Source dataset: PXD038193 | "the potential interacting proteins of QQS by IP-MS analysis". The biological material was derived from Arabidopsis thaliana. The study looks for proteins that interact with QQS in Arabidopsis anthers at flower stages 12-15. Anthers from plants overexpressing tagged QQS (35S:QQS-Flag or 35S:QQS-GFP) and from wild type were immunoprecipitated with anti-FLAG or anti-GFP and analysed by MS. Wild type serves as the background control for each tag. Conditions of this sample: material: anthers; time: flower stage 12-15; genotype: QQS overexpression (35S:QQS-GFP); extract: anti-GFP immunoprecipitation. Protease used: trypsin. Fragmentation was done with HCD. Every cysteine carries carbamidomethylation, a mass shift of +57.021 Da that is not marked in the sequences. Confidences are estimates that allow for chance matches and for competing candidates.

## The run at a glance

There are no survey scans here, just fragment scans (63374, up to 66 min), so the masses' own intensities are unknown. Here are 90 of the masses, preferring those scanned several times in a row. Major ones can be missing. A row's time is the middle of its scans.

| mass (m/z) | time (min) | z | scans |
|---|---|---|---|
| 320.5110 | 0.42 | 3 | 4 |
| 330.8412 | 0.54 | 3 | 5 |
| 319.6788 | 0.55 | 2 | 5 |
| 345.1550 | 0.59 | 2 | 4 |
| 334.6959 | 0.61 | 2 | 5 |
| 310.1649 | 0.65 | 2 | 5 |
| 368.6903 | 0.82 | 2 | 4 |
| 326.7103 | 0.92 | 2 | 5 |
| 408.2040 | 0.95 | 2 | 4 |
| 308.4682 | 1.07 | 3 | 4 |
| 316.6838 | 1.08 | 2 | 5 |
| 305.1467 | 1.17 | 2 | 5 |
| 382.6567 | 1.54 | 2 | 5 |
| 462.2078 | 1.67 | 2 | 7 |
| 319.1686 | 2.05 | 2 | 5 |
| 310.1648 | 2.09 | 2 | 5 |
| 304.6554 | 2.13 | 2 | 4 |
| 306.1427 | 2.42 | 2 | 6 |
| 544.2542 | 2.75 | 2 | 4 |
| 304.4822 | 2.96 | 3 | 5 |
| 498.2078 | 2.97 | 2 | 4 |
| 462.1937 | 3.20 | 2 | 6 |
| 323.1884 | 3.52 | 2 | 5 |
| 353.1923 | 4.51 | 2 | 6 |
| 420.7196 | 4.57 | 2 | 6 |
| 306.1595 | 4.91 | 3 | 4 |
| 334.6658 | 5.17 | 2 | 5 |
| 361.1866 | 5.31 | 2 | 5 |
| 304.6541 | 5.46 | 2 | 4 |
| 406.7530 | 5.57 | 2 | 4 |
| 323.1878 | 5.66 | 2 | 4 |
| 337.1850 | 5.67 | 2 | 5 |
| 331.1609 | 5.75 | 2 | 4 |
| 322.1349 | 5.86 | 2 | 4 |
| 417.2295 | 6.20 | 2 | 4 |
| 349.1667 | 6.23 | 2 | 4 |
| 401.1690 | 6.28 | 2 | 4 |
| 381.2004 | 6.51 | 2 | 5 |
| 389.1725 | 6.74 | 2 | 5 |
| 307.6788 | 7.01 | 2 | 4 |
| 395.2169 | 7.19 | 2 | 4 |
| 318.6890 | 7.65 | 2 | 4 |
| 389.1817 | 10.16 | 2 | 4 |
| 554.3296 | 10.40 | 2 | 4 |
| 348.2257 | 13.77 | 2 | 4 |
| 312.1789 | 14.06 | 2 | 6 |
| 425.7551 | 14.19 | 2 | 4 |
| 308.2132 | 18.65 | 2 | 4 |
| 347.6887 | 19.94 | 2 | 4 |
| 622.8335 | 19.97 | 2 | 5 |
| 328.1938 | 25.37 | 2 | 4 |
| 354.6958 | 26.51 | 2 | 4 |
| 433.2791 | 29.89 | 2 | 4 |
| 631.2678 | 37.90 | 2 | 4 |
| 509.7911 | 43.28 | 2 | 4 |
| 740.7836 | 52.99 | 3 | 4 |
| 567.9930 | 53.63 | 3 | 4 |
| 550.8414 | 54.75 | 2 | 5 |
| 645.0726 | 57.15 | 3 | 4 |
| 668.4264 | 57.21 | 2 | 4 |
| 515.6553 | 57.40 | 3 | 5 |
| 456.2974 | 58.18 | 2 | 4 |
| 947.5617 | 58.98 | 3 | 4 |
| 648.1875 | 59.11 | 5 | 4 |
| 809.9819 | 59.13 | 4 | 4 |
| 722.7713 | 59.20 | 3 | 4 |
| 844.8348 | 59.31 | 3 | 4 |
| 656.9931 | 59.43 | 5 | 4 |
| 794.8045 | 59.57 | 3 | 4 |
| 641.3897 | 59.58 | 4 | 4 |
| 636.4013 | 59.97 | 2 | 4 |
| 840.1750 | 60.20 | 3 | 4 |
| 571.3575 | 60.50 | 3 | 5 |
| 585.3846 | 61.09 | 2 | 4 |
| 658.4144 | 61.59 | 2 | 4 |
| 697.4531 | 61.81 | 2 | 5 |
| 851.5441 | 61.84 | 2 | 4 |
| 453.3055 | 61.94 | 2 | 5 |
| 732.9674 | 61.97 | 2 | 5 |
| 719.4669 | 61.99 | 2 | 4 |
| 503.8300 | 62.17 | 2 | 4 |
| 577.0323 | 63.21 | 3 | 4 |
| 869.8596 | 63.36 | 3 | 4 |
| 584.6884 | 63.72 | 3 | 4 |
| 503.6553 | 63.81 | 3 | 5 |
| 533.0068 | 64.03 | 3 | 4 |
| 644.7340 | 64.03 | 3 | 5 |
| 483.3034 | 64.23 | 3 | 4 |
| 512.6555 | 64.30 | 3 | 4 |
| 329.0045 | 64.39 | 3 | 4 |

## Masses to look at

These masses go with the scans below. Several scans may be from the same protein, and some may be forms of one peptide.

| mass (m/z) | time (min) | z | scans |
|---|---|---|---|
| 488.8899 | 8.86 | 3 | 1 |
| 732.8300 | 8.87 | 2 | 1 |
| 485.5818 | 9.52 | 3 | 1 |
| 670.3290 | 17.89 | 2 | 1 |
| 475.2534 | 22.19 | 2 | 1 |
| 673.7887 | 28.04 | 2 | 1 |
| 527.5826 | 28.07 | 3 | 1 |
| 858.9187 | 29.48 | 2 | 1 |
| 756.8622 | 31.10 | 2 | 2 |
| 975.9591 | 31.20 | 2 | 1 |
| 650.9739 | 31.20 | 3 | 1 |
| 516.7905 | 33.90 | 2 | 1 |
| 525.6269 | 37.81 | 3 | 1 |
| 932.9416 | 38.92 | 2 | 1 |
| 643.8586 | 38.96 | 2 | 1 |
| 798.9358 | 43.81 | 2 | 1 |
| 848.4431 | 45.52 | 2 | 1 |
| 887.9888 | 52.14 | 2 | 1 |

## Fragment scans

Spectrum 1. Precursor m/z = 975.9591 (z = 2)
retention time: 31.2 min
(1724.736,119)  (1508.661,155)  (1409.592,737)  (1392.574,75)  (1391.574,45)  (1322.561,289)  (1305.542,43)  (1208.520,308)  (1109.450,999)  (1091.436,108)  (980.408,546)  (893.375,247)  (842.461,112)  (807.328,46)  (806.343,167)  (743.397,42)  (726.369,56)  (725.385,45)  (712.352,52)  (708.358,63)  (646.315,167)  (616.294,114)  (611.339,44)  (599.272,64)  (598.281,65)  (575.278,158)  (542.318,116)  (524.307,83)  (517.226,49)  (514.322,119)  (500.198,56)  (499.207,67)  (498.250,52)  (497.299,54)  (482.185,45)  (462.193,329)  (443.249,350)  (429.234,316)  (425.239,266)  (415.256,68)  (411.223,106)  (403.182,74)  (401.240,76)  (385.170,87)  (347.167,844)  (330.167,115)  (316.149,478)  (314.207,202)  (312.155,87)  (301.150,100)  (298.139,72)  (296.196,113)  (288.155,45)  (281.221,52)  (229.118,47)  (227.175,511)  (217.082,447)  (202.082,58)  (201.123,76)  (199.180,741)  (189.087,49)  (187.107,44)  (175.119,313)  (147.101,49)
Suggested sequence: LISEVSNVESSCALDGDR
How sure: 99%
Protein: Protein NUCLEAR FUSION DEFECTIVE 2 (NFD2, Q9FYL8)
Identified fragments:
175.119 → y1
347.167 → y3
462.193 → y4
575.278 → y5
646.315 → y6
806.343 → y7
893.375 → y8
980.408 → y9
1109.450 → y10
1208.520 → y11
1322.561 → y12
1409.592 → y13
1508.661 → y14
1724.736 → y16
227.175 → b2
314.207 → b3
443.249 → b4
542.318 → b5
743.397 → b7
842.461 → b8
1091.436 → y10-H2O
1305.542 → y12-NH3
1391.574 → y13-H2O
1392.574 → y13-NH3
296.196 → b3-H2O
425.239 → b4-H2O
524.307 → b5-H2O
611.339 → b6-H2O
725.385 → b7-H2O
726.369 → b7-NH3
199.180 → a2
415.256 → a4
514.322 → a5
187.107 → int. VS
189.087 → int. SE-CO
201.123 → int. IS
202.082 → int. SN
217.082 → int. SE
229.118 → int. EV
298.139 → int. SEV-H2O
301.150 → int. VSN
312.155 → int. ISE-H2O
316.149 → int. SEV
330.167 → int. ISE
403.182 → int. SEVS
429.234 → int. ISEV

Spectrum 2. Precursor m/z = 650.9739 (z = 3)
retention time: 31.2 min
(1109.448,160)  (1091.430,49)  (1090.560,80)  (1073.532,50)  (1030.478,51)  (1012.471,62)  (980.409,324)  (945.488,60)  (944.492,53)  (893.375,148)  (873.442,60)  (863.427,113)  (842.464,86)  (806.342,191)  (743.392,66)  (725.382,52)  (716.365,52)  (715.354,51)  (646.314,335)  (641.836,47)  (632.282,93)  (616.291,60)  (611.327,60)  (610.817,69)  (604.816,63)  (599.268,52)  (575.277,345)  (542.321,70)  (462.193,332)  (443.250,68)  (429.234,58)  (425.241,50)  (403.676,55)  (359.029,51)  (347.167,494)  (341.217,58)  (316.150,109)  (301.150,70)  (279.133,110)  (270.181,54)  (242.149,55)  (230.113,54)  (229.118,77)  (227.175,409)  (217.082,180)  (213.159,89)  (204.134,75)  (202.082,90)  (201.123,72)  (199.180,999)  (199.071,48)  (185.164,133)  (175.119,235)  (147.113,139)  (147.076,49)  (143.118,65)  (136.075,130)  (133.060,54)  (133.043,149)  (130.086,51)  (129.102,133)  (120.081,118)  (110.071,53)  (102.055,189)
Same neutral mass as scan 1, at another charge and at about the same time. Recurring here: scan 1's y3, y4, y5, y6, y7, y8, y9 and y10.
Suggested sequence: LISEVSNVESSCALDGDR
How sure: 99%
Protein: Protein NUCLEAR FUSION DEFECTIVE 2 (NFD2, Q9FYL8)
Identified fragments:
175.119 → y1
347.167 → y3
462.193 → y4
575.277 → y5
646.314 → y6
806.342 → y7
403.676 → y7^2
893.375 → y8
980.409 → y9
1109.448 → y10
227.175 → b2
443.250 → b4
542.321 → b5
743.392 → b7
842.464 → b8
279.133 → y5-H2O^2
1091.430 → y10-H2O
425.241 → b4-H2O
725.382 → b7-H2O
199.180 → a2
199.071 → int. SE-H2O
201.123 → int. IS
202.082 → int. SN
217.082 → int. SE
229.118 → int. EV
301.150 → int. VSN
316.150 → int. SEV
429.234 → int. ISEV
102.055 → immonium E
133.043 → immonium C(cam)

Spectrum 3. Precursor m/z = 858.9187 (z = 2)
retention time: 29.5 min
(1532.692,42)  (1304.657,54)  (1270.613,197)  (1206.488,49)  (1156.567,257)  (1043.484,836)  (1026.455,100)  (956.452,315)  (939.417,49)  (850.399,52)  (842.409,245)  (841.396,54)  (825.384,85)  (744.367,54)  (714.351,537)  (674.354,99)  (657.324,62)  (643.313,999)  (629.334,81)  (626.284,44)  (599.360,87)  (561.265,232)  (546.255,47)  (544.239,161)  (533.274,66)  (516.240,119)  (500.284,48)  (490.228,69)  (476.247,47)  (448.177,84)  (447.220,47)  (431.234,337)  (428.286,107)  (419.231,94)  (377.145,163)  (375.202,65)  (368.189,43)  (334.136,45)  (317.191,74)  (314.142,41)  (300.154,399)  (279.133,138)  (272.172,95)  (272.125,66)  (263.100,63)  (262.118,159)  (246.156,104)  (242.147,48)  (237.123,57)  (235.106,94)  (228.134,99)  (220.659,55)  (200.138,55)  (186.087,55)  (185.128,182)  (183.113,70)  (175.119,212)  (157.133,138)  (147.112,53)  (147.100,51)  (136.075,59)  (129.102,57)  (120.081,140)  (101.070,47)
Suggested sequence: IADFNLSNQAPDNAAR
How sure: 99%
Protein: PTI1-like tyrosine-protein kinase 1 (PTI11, Q8H1G6)
Identified fragments:
175.119 → y1
246.156 → y2
317.191 → y3
431.234 → y4
643.313 → y6
714.351 → y7
842.409 → y8
956.452 → y9
1043.484 → y10
1156.567 → y11
1270.613 → y12
1532.692 → y14
185.128 → b2
300.154 → b3
447.220 → b4
561.265 → b5
674.354 → b6
626.284 → y6-NH3
825.384 → y8-NH3
939.417 → y9-NH3
1026.455 → y10-NH3
544.239 → b5-NH3
657.324 → b6-NH3
157.133 → a2
850.399 → precursor-NH3^2
186.087 → int. NA
200.138 → int. NL-CO
228.134 → int. NL
235.106 → int. DF-CO
262.118 → int. FN
263.100 → int. DF
314.142 → int. NQA
334.136 → int. ADF
375.202 → int. FNL
377.145 → int. DFN
490.228 → int. DFNL
101.070 → immonium Q
120.081 → immonium F

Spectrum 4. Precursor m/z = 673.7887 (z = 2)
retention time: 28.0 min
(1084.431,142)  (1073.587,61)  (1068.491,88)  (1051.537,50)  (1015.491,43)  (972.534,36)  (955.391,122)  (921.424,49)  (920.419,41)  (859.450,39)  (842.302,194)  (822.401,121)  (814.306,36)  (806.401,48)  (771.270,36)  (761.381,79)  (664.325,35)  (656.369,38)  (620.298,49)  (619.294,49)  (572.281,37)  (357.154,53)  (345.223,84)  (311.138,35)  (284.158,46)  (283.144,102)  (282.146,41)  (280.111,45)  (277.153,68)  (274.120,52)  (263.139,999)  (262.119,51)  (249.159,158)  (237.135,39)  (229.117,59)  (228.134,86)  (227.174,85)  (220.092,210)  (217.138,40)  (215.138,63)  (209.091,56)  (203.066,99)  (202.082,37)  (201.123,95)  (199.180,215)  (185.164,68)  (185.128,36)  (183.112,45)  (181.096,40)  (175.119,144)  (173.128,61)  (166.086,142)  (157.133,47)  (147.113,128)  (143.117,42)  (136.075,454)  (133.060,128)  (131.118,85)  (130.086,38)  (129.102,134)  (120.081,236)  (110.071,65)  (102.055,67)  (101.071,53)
Suggested sequence: VHDDCSGAIEPF
How sure: 99%
Protein: Ribose-phosphate pyrophosphokinase 5, chloroplastic (PRS5, O64888)
Identified fragments:
166.086 → y1
263.139 → y2
237.135 → b2
771.270 → b7
842.302 → b8
955.391 → b9
1084.431 → b10
102.055 → immonium E
110.071 → immonium H
120.081 → immonium F

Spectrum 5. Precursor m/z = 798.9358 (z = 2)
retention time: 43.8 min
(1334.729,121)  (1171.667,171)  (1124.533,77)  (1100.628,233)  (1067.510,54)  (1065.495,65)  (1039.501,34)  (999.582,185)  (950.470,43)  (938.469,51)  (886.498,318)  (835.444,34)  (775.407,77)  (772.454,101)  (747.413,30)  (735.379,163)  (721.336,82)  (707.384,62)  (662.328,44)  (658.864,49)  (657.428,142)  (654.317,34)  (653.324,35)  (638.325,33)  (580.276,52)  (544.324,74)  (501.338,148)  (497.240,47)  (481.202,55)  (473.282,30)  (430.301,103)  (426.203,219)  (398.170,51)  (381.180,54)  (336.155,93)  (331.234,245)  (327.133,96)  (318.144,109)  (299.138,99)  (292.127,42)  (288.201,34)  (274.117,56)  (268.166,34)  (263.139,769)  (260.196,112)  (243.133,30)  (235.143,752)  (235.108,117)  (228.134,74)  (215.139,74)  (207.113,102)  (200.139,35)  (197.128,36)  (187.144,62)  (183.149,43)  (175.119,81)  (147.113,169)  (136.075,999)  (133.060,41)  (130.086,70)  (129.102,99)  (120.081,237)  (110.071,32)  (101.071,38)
Suggested sequence: VYYATLNDGVAVALK
How sure: 99%
Protein: PTI1-like tyrosine-protein kinase 1 (PTI11, Q8H1G6)
Identified fragments:
147.113 → y1
260.196 → y2
331.234 → y3
430.301 → y4
501.338 → y5
657.428 → y7
772.454 → y8
886.498 → y9
999.582 → y10
1100.628 → y11
1171.667 → y12
1334.729 → y13
263.139 → b2
426.203 → b3
497.240 → b4
129.102 → y1-H2O
130.086 → y1-NH3
658.864 → y13-H2O^2
580.276 → b5-H2O
235.143 → a2
187.144 → int. TL-CO
197.128 → int. TL-H2O
200.139 → int. LN-CO
207.113 → int. YA-CO
215.139 → int. TL
228.134 → int. LN
235.108 → int. YA
299.138 → int. YY-CO
318.144 → int. YAT-H2O
327.133 → int. YY
336.155 → int. YAT
398.170 → int. YYA
136.075 → immonium Y

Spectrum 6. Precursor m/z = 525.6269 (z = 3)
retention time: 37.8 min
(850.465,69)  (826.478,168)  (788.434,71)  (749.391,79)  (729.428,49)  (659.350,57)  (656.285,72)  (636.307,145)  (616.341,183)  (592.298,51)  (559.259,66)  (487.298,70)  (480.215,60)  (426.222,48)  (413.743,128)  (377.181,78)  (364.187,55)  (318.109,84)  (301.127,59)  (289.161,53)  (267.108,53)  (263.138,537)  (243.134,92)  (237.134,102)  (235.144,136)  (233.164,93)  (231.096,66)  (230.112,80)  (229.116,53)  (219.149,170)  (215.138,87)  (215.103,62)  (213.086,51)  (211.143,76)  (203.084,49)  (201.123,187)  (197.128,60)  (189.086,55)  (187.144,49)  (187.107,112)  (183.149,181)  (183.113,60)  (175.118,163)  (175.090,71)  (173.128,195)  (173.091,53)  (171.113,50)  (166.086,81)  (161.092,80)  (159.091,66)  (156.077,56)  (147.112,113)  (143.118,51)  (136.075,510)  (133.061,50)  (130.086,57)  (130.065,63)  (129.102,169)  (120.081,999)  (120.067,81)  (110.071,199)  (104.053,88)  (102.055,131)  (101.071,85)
Suggested sequence: HVNEVGIPIEIAQR
How sure: 99%
Protein: DNA-directed RNA polymerase V subunit 1 (NRPE1, Q5D869)
Identified fragments:
175.118 → y1
487.298 → y4
616.341 → y5
729.428 → y6
826.478 → y7
413.743 → y7^2
237.134 → b2
480.215 → b4
636.307 → b6
749.391 → b7
101.071 → immonium Q
102.055 → immonium E
110.071 → immonium H

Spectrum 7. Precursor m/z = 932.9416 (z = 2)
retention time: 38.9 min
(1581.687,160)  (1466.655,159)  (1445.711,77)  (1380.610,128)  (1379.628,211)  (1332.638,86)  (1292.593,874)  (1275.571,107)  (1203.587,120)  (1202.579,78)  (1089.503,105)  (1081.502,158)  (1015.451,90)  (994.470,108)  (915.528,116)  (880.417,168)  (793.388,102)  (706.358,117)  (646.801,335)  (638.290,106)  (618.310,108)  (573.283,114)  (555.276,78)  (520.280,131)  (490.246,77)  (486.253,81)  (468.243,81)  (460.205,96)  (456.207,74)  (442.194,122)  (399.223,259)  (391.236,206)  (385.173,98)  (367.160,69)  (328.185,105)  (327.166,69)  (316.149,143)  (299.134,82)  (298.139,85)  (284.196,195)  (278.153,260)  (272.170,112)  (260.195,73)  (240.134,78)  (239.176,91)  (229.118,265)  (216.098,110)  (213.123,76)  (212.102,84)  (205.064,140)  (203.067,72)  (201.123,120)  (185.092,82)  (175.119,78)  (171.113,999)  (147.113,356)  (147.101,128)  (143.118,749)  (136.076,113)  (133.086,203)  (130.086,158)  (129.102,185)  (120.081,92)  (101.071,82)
Suggested sequence: AVLDSSPNSNSSWELMK
How sure: 99%
Protein: DNA-directed RNA polymerase V subunit 1 (NRPE1, Q5D869)
Identified fragments:
147.113 → y1
278.153 → y2
391.236 → y3
520.280 → y4
706.358 → y5
793.388 → y6
880.417 → y7
994.470 → y8
1081.502 → y9
1292.593 → y11
646.801 → y11^2
1379.628 → y12
1466.655 → y13
1581.687 → y14
171.113 → b2
284.196 → b3
399.223 → b4
486.253 → b5
573.283 → b6
129.102 → y1-H2O
130.086 → y1-NH3
1275.571 → y11-NH3
638.290 → y11-NH3^2
468.243 → b5-H2O
555.276 → b6-H2O
143.118 → a2
185.092 → int. SP
201.123 → int. LD-CO
203.067 → int. DS
212.102 → int. PN
229.118 → int. LD
298.139 → int. LDS-H2O
299.134 → int. SPN
316.149 → int. LDS
328.185 → int. VLD

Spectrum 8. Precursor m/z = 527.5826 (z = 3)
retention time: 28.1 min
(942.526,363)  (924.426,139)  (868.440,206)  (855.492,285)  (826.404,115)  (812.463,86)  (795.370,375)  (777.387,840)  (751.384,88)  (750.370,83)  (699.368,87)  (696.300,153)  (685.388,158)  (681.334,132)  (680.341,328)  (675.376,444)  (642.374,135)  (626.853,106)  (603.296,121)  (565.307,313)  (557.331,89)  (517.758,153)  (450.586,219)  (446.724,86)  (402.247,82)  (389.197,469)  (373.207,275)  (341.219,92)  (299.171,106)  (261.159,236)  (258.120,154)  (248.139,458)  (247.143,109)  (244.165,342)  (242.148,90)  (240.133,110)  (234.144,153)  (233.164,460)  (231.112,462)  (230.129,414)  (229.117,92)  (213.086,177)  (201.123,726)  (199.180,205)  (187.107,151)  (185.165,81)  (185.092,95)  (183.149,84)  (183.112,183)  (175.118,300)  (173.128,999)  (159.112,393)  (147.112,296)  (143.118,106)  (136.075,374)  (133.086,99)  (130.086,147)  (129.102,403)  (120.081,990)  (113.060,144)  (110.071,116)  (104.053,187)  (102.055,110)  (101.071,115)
Suggested sequence: VNGAVETCFGSFHR
How sure: 60%
Next best: something else - 40%
Protein: Probable galacturonosyltransferase 9 (GAUT9, Q9FWA4) (or a close relative), if the peptide is right
Identified fragments:
175.118 → y1
230.129 → y3^2
603.296 → y5
750.370 → y6
102.055 → immonium E
110.071 → immonium H
120.081 → immonium F

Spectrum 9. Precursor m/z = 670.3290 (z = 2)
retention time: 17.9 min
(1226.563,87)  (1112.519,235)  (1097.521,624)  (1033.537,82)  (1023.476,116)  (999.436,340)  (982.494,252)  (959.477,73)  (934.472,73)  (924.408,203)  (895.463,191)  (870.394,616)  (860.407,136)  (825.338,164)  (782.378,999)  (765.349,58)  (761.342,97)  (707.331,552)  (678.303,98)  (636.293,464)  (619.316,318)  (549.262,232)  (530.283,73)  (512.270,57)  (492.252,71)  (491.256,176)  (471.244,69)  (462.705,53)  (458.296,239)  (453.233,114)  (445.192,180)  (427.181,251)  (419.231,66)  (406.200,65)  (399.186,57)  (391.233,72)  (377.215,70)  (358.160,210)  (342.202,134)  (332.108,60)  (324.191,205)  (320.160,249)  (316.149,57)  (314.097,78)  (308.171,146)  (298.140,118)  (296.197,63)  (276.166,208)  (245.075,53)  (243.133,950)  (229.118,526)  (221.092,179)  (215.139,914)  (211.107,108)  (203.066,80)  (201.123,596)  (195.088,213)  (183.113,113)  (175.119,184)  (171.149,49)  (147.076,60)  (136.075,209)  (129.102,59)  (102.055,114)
Suggested sequence: LEDSIYQNTTR
How sure: 99%
Protein: Ribose-phosphate pyrophosphokinase 5, chloroplastic (PRS5, O64888)
Identified fragments:
175.119 → y1
276.166 → y2
377.215 → y3
491.256 → y4
619.316 → y5
782.378 → y6
895.463 → y7
982.494 → y8
1097.521 → y9
549.262 → y9^2
1226.563 → y10
243.133 → b2
358.160 → b3
445.192 → b4
765.349 → y6-NH3
427.181 → b4-H2O
215.139 → a2
183.113 → int. SI-H2O
201.123 → int. SI
203.066 → int. DS
245.075 → int. ED
298.140 → int. DSI-H2O
314.097 → int. EDS-H2O
316.149 → int. DSI
332.108 → int. EDS
102.055 → immonium E
136.075 → immonium Y

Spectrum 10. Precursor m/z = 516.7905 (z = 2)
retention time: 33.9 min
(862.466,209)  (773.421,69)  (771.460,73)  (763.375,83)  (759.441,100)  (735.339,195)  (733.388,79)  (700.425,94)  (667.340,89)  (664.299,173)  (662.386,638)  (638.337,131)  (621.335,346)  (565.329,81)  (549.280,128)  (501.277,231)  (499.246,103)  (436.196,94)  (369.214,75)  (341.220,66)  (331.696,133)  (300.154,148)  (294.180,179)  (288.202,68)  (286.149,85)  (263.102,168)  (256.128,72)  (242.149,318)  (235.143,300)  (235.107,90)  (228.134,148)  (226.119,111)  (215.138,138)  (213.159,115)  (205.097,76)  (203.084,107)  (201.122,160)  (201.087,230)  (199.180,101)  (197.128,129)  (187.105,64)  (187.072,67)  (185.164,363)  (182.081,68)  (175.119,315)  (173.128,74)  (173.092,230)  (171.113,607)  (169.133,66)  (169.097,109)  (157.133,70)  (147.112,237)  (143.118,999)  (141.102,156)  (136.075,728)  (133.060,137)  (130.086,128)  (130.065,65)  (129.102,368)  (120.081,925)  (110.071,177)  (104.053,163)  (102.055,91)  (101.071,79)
Suggested sequence: GLAEPGTLFK
How sure: 99%
Protein: DNA-directed RNA polymerase V subunit 1 (NRPE1, Q5D869)
Identified fragments:
147.112 → y1
294.180 → y2
565.329 → y5
662.386 → y6
331.696 → y6^2
862.466 → y8
171.113 → b2
242.149 → b3
129.102 → y1-H2O
130.086 → y1-NH3
773.421 → y7-H2O
143.118 → a2
256.128 → int. PGT
369.214 → int. PGTL
102.055 → immonium E
120.081 → immonium F

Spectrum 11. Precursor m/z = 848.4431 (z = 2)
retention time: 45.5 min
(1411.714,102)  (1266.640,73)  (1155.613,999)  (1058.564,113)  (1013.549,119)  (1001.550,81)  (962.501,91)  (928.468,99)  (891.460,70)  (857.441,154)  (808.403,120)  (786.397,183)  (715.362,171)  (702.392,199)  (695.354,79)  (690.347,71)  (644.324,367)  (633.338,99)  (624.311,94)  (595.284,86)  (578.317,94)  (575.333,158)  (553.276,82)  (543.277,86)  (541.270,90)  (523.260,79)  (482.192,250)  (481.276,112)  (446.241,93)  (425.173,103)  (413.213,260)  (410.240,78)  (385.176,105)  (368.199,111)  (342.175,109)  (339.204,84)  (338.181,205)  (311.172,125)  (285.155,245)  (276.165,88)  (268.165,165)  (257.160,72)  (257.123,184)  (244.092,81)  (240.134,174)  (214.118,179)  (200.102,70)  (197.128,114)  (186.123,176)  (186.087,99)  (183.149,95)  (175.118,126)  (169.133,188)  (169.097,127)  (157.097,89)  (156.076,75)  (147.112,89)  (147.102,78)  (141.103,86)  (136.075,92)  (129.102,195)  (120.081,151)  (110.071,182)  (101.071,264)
Suggested sequence: GVQGAQPGPTLDWITR
How sure: 70%
Next best: GVQGAQPGPTLDWLTR - 30%
Protein: PTI1-like tyrosine-protein kinase 1 (PTI11, Q8H1G6) (or a close relative)
Identified fragments, assuming the first:
175.118 → y1
276.165 → y2
575.333 → y4
690.347 → y5
1001.550 → y8
1058.564 → y9
1155.613 → y10
578.317 → y10^2
1411.714 → y13
157.097 → b2
285.155 → b3
342.175 → b4
413.213 → b5
541.270 → b6
695.354 → b8
1266.640 → y11-NH3
633.338 → y11-H2O^2
523.260 → b6-H2O
129.102 → a2
257.160 → a3
257.123 → int. QGA
101.071 → immonium Q
Further peaks fit a co-eluting peptide: NVTDLIM(+15.99)NVGAGGGGGAPVAAAAPAAGGGAAAAAPAAEEK/4 at m/z 848.17, with y1 147.112, b2 214.118, b5 543.277, y6 644.324, y7 715.362, y8 786.397, y10 928.468

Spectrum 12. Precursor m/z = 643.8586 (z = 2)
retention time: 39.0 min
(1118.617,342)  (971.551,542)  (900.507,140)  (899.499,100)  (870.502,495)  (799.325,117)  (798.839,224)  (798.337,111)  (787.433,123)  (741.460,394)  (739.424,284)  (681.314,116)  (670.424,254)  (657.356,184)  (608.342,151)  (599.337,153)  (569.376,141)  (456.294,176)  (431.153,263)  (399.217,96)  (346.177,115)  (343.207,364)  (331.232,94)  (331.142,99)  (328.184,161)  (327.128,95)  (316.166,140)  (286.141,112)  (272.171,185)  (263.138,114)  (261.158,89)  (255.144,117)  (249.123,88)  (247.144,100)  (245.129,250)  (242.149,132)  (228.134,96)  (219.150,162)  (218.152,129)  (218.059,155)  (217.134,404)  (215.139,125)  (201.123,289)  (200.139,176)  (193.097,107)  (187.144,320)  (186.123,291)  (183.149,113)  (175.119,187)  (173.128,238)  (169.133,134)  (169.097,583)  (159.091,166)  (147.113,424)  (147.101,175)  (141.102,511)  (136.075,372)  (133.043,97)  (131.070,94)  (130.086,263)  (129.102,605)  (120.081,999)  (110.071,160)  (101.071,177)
Suggested sequence: APFTEATLIAPR
How sure: 99%
Protein: DNA-directed RNA polymerase V subunit 1 (NRPE1, Q5D869)
Identified fragments:
175.119 → y1
272.171 → y2
343.207 → y3
456.294 → y4
569.376 → y5
670.424 → y6
741.460 → y7
870.502 → y8
971.551 → y9
1118.617 → y10
608.342 → y11^2
169.097 → b2
316.166 → b3
255.144 → y2-NH3
599.337 → y11-H2O^2
141.102 → a2
187.144 → int. TL-CO
215.139 → int. TL
217.134 → int. PF-CO
245.129 → int. PF
249.123 → int. FT
346.177 → int. PFT
120.081 → immonium F

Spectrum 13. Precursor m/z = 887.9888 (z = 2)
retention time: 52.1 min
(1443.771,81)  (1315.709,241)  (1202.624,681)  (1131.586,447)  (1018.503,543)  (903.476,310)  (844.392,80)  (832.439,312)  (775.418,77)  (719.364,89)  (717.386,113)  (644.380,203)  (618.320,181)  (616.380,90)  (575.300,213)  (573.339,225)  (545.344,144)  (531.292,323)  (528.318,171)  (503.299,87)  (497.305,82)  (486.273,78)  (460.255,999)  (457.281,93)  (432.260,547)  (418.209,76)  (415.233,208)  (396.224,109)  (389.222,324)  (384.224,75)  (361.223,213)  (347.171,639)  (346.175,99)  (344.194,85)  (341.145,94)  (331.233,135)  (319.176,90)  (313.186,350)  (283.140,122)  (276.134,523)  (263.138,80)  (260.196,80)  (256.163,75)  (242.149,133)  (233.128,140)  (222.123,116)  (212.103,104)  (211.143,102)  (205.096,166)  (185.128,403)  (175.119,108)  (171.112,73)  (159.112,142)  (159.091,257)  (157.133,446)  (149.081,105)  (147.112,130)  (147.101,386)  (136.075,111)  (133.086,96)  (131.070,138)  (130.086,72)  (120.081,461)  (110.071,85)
Suggested sequence: AIFGAIAIDAGTVDEAIK
How sure: 90%
Protein: Protein NUCLEAR FUSION DEFECTIVE 2 (NFD2, Q9FYL8)
Identified fragments:
147.112 → y1
260.196 → y2
331.233 → y3
575.300 → y5
775.418 → y7
832.439 → y8
903.476 → y9
1018.503 → y10
1131.586 → y11
1202.624 → y12
1443.771 → y15
185.128 → b2
389.222 → b4
460.255 → b5
573.339 → b6
644.380 → b7
130.086 → y1-NH3
157.133 → a2
361.223 → a4
432.260 → a5
545.344 → a6
616.380 → a7
205.096 → int. FG
242.149 → int. GAI
256.163 → int. AIA
276.134 → int. FGA
313.186 → int. GAIA
120.081 → immonium F

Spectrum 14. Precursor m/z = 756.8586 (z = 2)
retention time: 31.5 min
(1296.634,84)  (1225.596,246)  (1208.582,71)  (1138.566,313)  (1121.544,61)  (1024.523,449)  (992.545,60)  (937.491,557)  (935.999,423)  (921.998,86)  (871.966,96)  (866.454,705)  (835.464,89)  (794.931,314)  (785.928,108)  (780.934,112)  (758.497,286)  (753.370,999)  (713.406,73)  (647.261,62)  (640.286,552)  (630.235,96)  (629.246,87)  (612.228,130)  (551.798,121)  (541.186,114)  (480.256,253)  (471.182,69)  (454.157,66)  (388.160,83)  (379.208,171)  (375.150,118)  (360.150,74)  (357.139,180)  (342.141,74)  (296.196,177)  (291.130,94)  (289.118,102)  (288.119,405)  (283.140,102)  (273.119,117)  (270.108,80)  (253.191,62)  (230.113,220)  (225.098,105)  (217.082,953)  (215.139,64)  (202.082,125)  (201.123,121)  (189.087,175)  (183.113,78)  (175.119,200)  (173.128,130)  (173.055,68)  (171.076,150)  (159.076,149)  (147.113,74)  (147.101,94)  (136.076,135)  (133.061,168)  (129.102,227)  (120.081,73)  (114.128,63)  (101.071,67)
Suggested sequence: TDASNSAILCTGFR
How sure: 99%
Protein: Protein NUCLEAR FUSION DEFECTIVE 2 (NFD2, Q9FYL8)
Identified fragments:
175.119 → y1
379.208 → y3
480.256 → y4
640.286 → y5
753.370 → y6
866.454 → y7
937.491 → y8
1024.523 → y9
1138.566 → y10
1225.596 → y11
1296.634 → y12
217.082 → b2
288.119 → b3
375.150 → b4
647.261 → b7
1121.544 → y10-NH3
1208.582 → y11-NH3
270.108 → b3-H2O
357.139 → b4-H2O
471.182 → b5-H2O
629.246 → b7-H2O
630.235 → b7-NH3
189.087 → a2
159.076 → int. AS
202.082 → int. SN
273.119 → int. ASN
360.150 → int. ASNS
120.081 → immonium F

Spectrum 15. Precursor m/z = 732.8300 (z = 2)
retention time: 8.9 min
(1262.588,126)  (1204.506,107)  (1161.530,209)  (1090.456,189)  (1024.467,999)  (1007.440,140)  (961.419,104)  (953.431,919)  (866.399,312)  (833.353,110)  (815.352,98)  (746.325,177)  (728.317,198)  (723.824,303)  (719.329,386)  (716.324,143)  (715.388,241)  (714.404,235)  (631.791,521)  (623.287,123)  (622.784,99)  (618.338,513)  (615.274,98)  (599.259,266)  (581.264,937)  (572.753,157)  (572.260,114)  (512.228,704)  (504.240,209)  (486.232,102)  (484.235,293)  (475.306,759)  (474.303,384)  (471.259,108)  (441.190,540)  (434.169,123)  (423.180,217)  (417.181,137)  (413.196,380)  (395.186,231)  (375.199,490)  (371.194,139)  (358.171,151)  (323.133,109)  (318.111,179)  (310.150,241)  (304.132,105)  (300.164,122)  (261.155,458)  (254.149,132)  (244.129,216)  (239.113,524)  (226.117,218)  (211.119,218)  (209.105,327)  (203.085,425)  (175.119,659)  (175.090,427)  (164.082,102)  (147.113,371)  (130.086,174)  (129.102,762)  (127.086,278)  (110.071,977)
Suggested sequence: AMTHASFSQENNK
How sure: 99%
Protein: Protein NUCLEAR FUSION DEFECTIVE 2 (NFD2, Q9FYL8)
Identified fragments:
147.113 → y1
261.155 → y2
375.199 → y3
504.240 → y4
719.329 → y6
866.399 → y7
953.431 → y8
1024.467 → y9
1161.530 → y10
581.264 → y10^2
631.791 → y11^2
203.085 → b2
304.132 → b3
441.190 → b4
512.228 → b5
599.259 → b6
746.325 → b7
833.353 → b8
417.181 → b8^2
961.419 → b9
1090.456 → b10
1204.506 → b11
129.102 → y1-H2O
130.086 → y1-NH3
244.129 → y2-NH3
358.171 → y3-NH3
486.232 → y4-H2O
615.274 → y5-NH3
1007.440 → y9-NH3
572.260 → y10-H2O^2
572.753 → y10-NH3^2
622.784 → y11-H2O^2
423.180 → b4-H2O
728.317 → b7-H2O
815.352 → b8-H2O
175.090 → a2
413.196 → a4
484.235 → a5
723.824 → precursor-H2O^2
209.105 → int. HA
211.119 → int. TH-CO
239.113 → int. TH
310.150 → int. THA
110.071 → immonium H
623.287 → y11-H2O^2 iso1

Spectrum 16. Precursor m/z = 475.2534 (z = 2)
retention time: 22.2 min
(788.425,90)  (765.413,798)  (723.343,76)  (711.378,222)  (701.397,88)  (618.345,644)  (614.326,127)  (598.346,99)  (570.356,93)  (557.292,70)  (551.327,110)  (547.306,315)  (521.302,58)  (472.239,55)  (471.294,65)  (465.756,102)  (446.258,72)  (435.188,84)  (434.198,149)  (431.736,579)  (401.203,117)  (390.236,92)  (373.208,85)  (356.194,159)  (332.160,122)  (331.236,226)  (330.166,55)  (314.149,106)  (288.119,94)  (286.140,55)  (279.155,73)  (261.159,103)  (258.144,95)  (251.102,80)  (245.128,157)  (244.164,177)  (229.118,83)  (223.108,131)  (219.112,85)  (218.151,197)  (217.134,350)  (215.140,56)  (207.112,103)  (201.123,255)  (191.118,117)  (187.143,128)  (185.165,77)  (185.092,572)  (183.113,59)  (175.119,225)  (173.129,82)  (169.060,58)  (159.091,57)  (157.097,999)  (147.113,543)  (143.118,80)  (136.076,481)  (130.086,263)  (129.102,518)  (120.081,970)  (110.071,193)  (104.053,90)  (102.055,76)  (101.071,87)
Suggested sequence: SPFATDLAK
How sure: 99%
Protein: Protein NUCLEAR FUSION DEFECTIVE 2 (NFD2, Q9FYL8)
Identified fragments:
147.113 → y1
218.151 → y2
331.236 → y3
446.258 → y4
547.306 → y5
618.345 → y6
765.413 → y7
431.736 → y8^2
185.092 → b2
332.160 → b3
129.102 → y1-H2O
130.086 → y1-NH3
201.123 → y2-NH3
314.149 → b3-H2O
157.097 → a2
191.118 → int. FA-CO
217.134 → int. PF-CO
219.112 → int. FA
229.118 → int. DL
245.128 → int. PF
288.119 → int. ATD
330.166 → int. TDL
401.203 → int. ATDL
435.188 → int. FATD
120.081 → immonium F

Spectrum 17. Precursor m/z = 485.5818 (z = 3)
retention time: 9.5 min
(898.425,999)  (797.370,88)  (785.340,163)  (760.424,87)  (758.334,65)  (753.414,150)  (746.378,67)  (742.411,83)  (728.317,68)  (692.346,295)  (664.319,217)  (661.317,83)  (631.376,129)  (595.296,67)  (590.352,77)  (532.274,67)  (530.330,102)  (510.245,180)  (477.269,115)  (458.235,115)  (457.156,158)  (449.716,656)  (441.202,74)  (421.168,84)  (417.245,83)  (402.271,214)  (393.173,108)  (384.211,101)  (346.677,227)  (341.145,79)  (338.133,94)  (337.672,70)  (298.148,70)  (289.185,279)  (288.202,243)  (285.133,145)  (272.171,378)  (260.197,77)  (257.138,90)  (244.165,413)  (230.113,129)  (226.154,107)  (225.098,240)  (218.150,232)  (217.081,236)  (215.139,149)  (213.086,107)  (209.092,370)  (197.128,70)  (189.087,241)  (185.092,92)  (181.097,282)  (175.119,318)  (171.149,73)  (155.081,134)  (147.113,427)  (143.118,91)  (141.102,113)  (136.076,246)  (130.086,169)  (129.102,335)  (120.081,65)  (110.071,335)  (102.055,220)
Suggested sequence: HFGPAPGVPHSHSK
How sure: 99%
Protein: Large ribosomal subunit protein eL18y (RPL18B, P42791)
Identified fragments:
147.113 → y1
458.235 → y4
595.296 → y5
298.148 → y5^2
692.346 → y6
346.677 → y6^2
285.133 → b2
510.245 → b5
664.319 → b7
129.102 → y1-H2O
130.086 → y1-NH3
337.672 → y6-H2O^2
257.138 → a2
110.071 → immonium H
120.081 → immonium F

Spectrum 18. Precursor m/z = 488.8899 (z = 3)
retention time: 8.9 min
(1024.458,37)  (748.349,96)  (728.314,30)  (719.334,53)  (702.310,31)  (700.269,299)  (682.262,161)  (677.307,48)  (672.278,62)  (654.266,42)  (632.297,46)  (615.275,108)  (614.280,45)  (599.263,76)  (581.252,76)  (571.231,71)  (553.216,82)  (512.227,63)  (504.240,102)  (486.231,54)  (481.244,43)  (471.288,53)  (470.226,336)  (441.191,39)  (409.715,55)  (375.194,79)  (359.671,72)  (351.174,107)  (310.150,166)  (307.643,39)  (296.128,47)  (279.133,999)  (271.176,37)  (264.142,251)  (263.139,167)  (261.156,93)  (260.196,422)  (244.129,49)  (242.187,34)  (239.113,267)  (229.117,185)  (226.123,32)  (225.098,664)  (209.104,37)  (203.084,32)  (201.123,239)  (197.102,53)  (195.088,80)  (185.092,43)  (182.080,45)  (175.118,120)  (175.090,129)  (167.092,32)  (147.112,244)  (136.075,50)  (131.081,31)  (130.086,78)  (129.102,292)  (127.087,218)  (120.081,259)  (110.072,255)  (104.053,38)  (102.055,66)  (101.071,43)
The same neutral mass as scan 15, in a different charge state and at about the same time. The peaks in common include that scan's b5, b6, y1, y2, y3, y4, y6 and y9.
Suggested sequence: AMTHASFSQENNK
How sure: 99%
Protein: Protein NUCLEAR FUSION DEFECTIVE 2 (NFD2, Q9FYL8)
Identified fragments:
147.112 → y1
261.156 → y2
131.081 → y2^2
375.194 → y3
504.240 → y4
632.297 → y5
719.334 → y6
1024.458 → y9
203.084 → b2
441.191 → b4
512.227 → b5
599.263 → b6
129.102 → y1-H2O
130.086 → y1-NH3
244.129 → y2-NH3
486.231 → y4-H2O
614.280 → y5-H2O
615.275 → y5-NH3
307.643 → y5-H2O^2
702.310 → y6-NH3
581.252 → b6-H2O
728.314 → b7-H2O
175.090 → a2
310.150 → int. THA
101.071 → immonium Q
102.055 → immonium E
104.053 → immonium M
110.072 → immonium H
120.081 → immonium F

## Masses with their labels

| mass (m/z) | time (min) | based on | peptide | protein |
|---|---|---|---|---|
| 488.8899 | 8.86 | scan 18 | AMTHASFSQENNK | NFD2 |
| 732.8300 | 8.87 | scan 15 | AMTHASFSQENNK | NFD2 |
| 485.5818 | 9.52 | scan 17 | HFGPAPGVPHSHSK | RPL18B |
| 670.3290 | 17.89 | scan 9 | LEDSIYQNTTR | PRS5 |
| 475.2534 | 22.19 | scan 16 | SPFATDLAK | NFD2 |
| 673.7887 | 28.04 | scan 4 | VHDDCSGAIEPF | PRS5 |
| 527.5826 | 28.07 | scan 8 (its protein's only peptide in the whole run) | VNGAVETCFGSFHR (uncertain) | GAUT9 (or a close relative), if the peptide is right (rests on one peptide) |
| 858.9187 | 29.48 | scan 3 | IADFNLSNQAPDNAAR | PTI11 |
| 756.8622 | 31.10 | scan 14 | TDASNSAILCTGFR | NFD2 |
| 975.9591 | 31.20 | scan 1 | LISEVSNVESSCALDGDR | NFD2 |
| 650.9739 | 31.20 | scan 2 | LISEVSNVESSCALDGDR | NFD2 |
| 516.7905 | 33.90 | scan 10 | GLAEPGTLFK | NRPE1 |
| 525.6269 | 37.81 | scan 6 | HVNEVGIPIEIAQR | NRPE1 |
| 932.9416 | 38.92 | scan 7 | AVLDSSPNSNSSWELMK | NRPE1 |
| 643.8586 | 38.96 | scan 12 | APFTEATLIAPR | NRPE1 |
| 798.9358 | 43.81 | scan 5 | VYYATLNDGVAVALK | PTI11 |
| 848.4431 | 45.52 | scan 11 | GVQGAQPGPTLDWITR (I or L uncertain) | PTI11 (or a close relative) |
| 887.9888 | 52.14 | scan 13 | AIFGAIAIDAGTVDEAIK | NFD2 |

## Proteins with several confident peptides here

- Scans 1, 2, 13, 14, 15, 16 and 18: 5 peptides of Protein NUCLEAR FUSION DEFECTIVE 2 (NFD2, Q9FYL8). These scans cover residues 42-50, 68-80, 113-130 and 143-174 of its 191 residues.
- Scans 3, 5 and 11: 3 peptides of PTI1-like tyrosine-protein kinase 1 (PTI11, Q8H1G6). These scans cover residues 82-96, 159-174 and 216-231 of its 361 residues. 1 of the peptides could also come from a close relative.
- Scans 4 and 9: 2 peptides of Ribose-phosphate pyrophosphokinase 5, chloroplastic (PRS5, O64888). These scans cover residues 67-77 and 377-388 of its 394 residues.
- Scans 6, 7, 10 and 12: 4 peptides of DNA-directed RNA polymerase V subunit 1 (NRPE1, Q5D869). These scans cover residues 335-348, 771-780, 843-859 and 1180-1191 of its 1976 residues.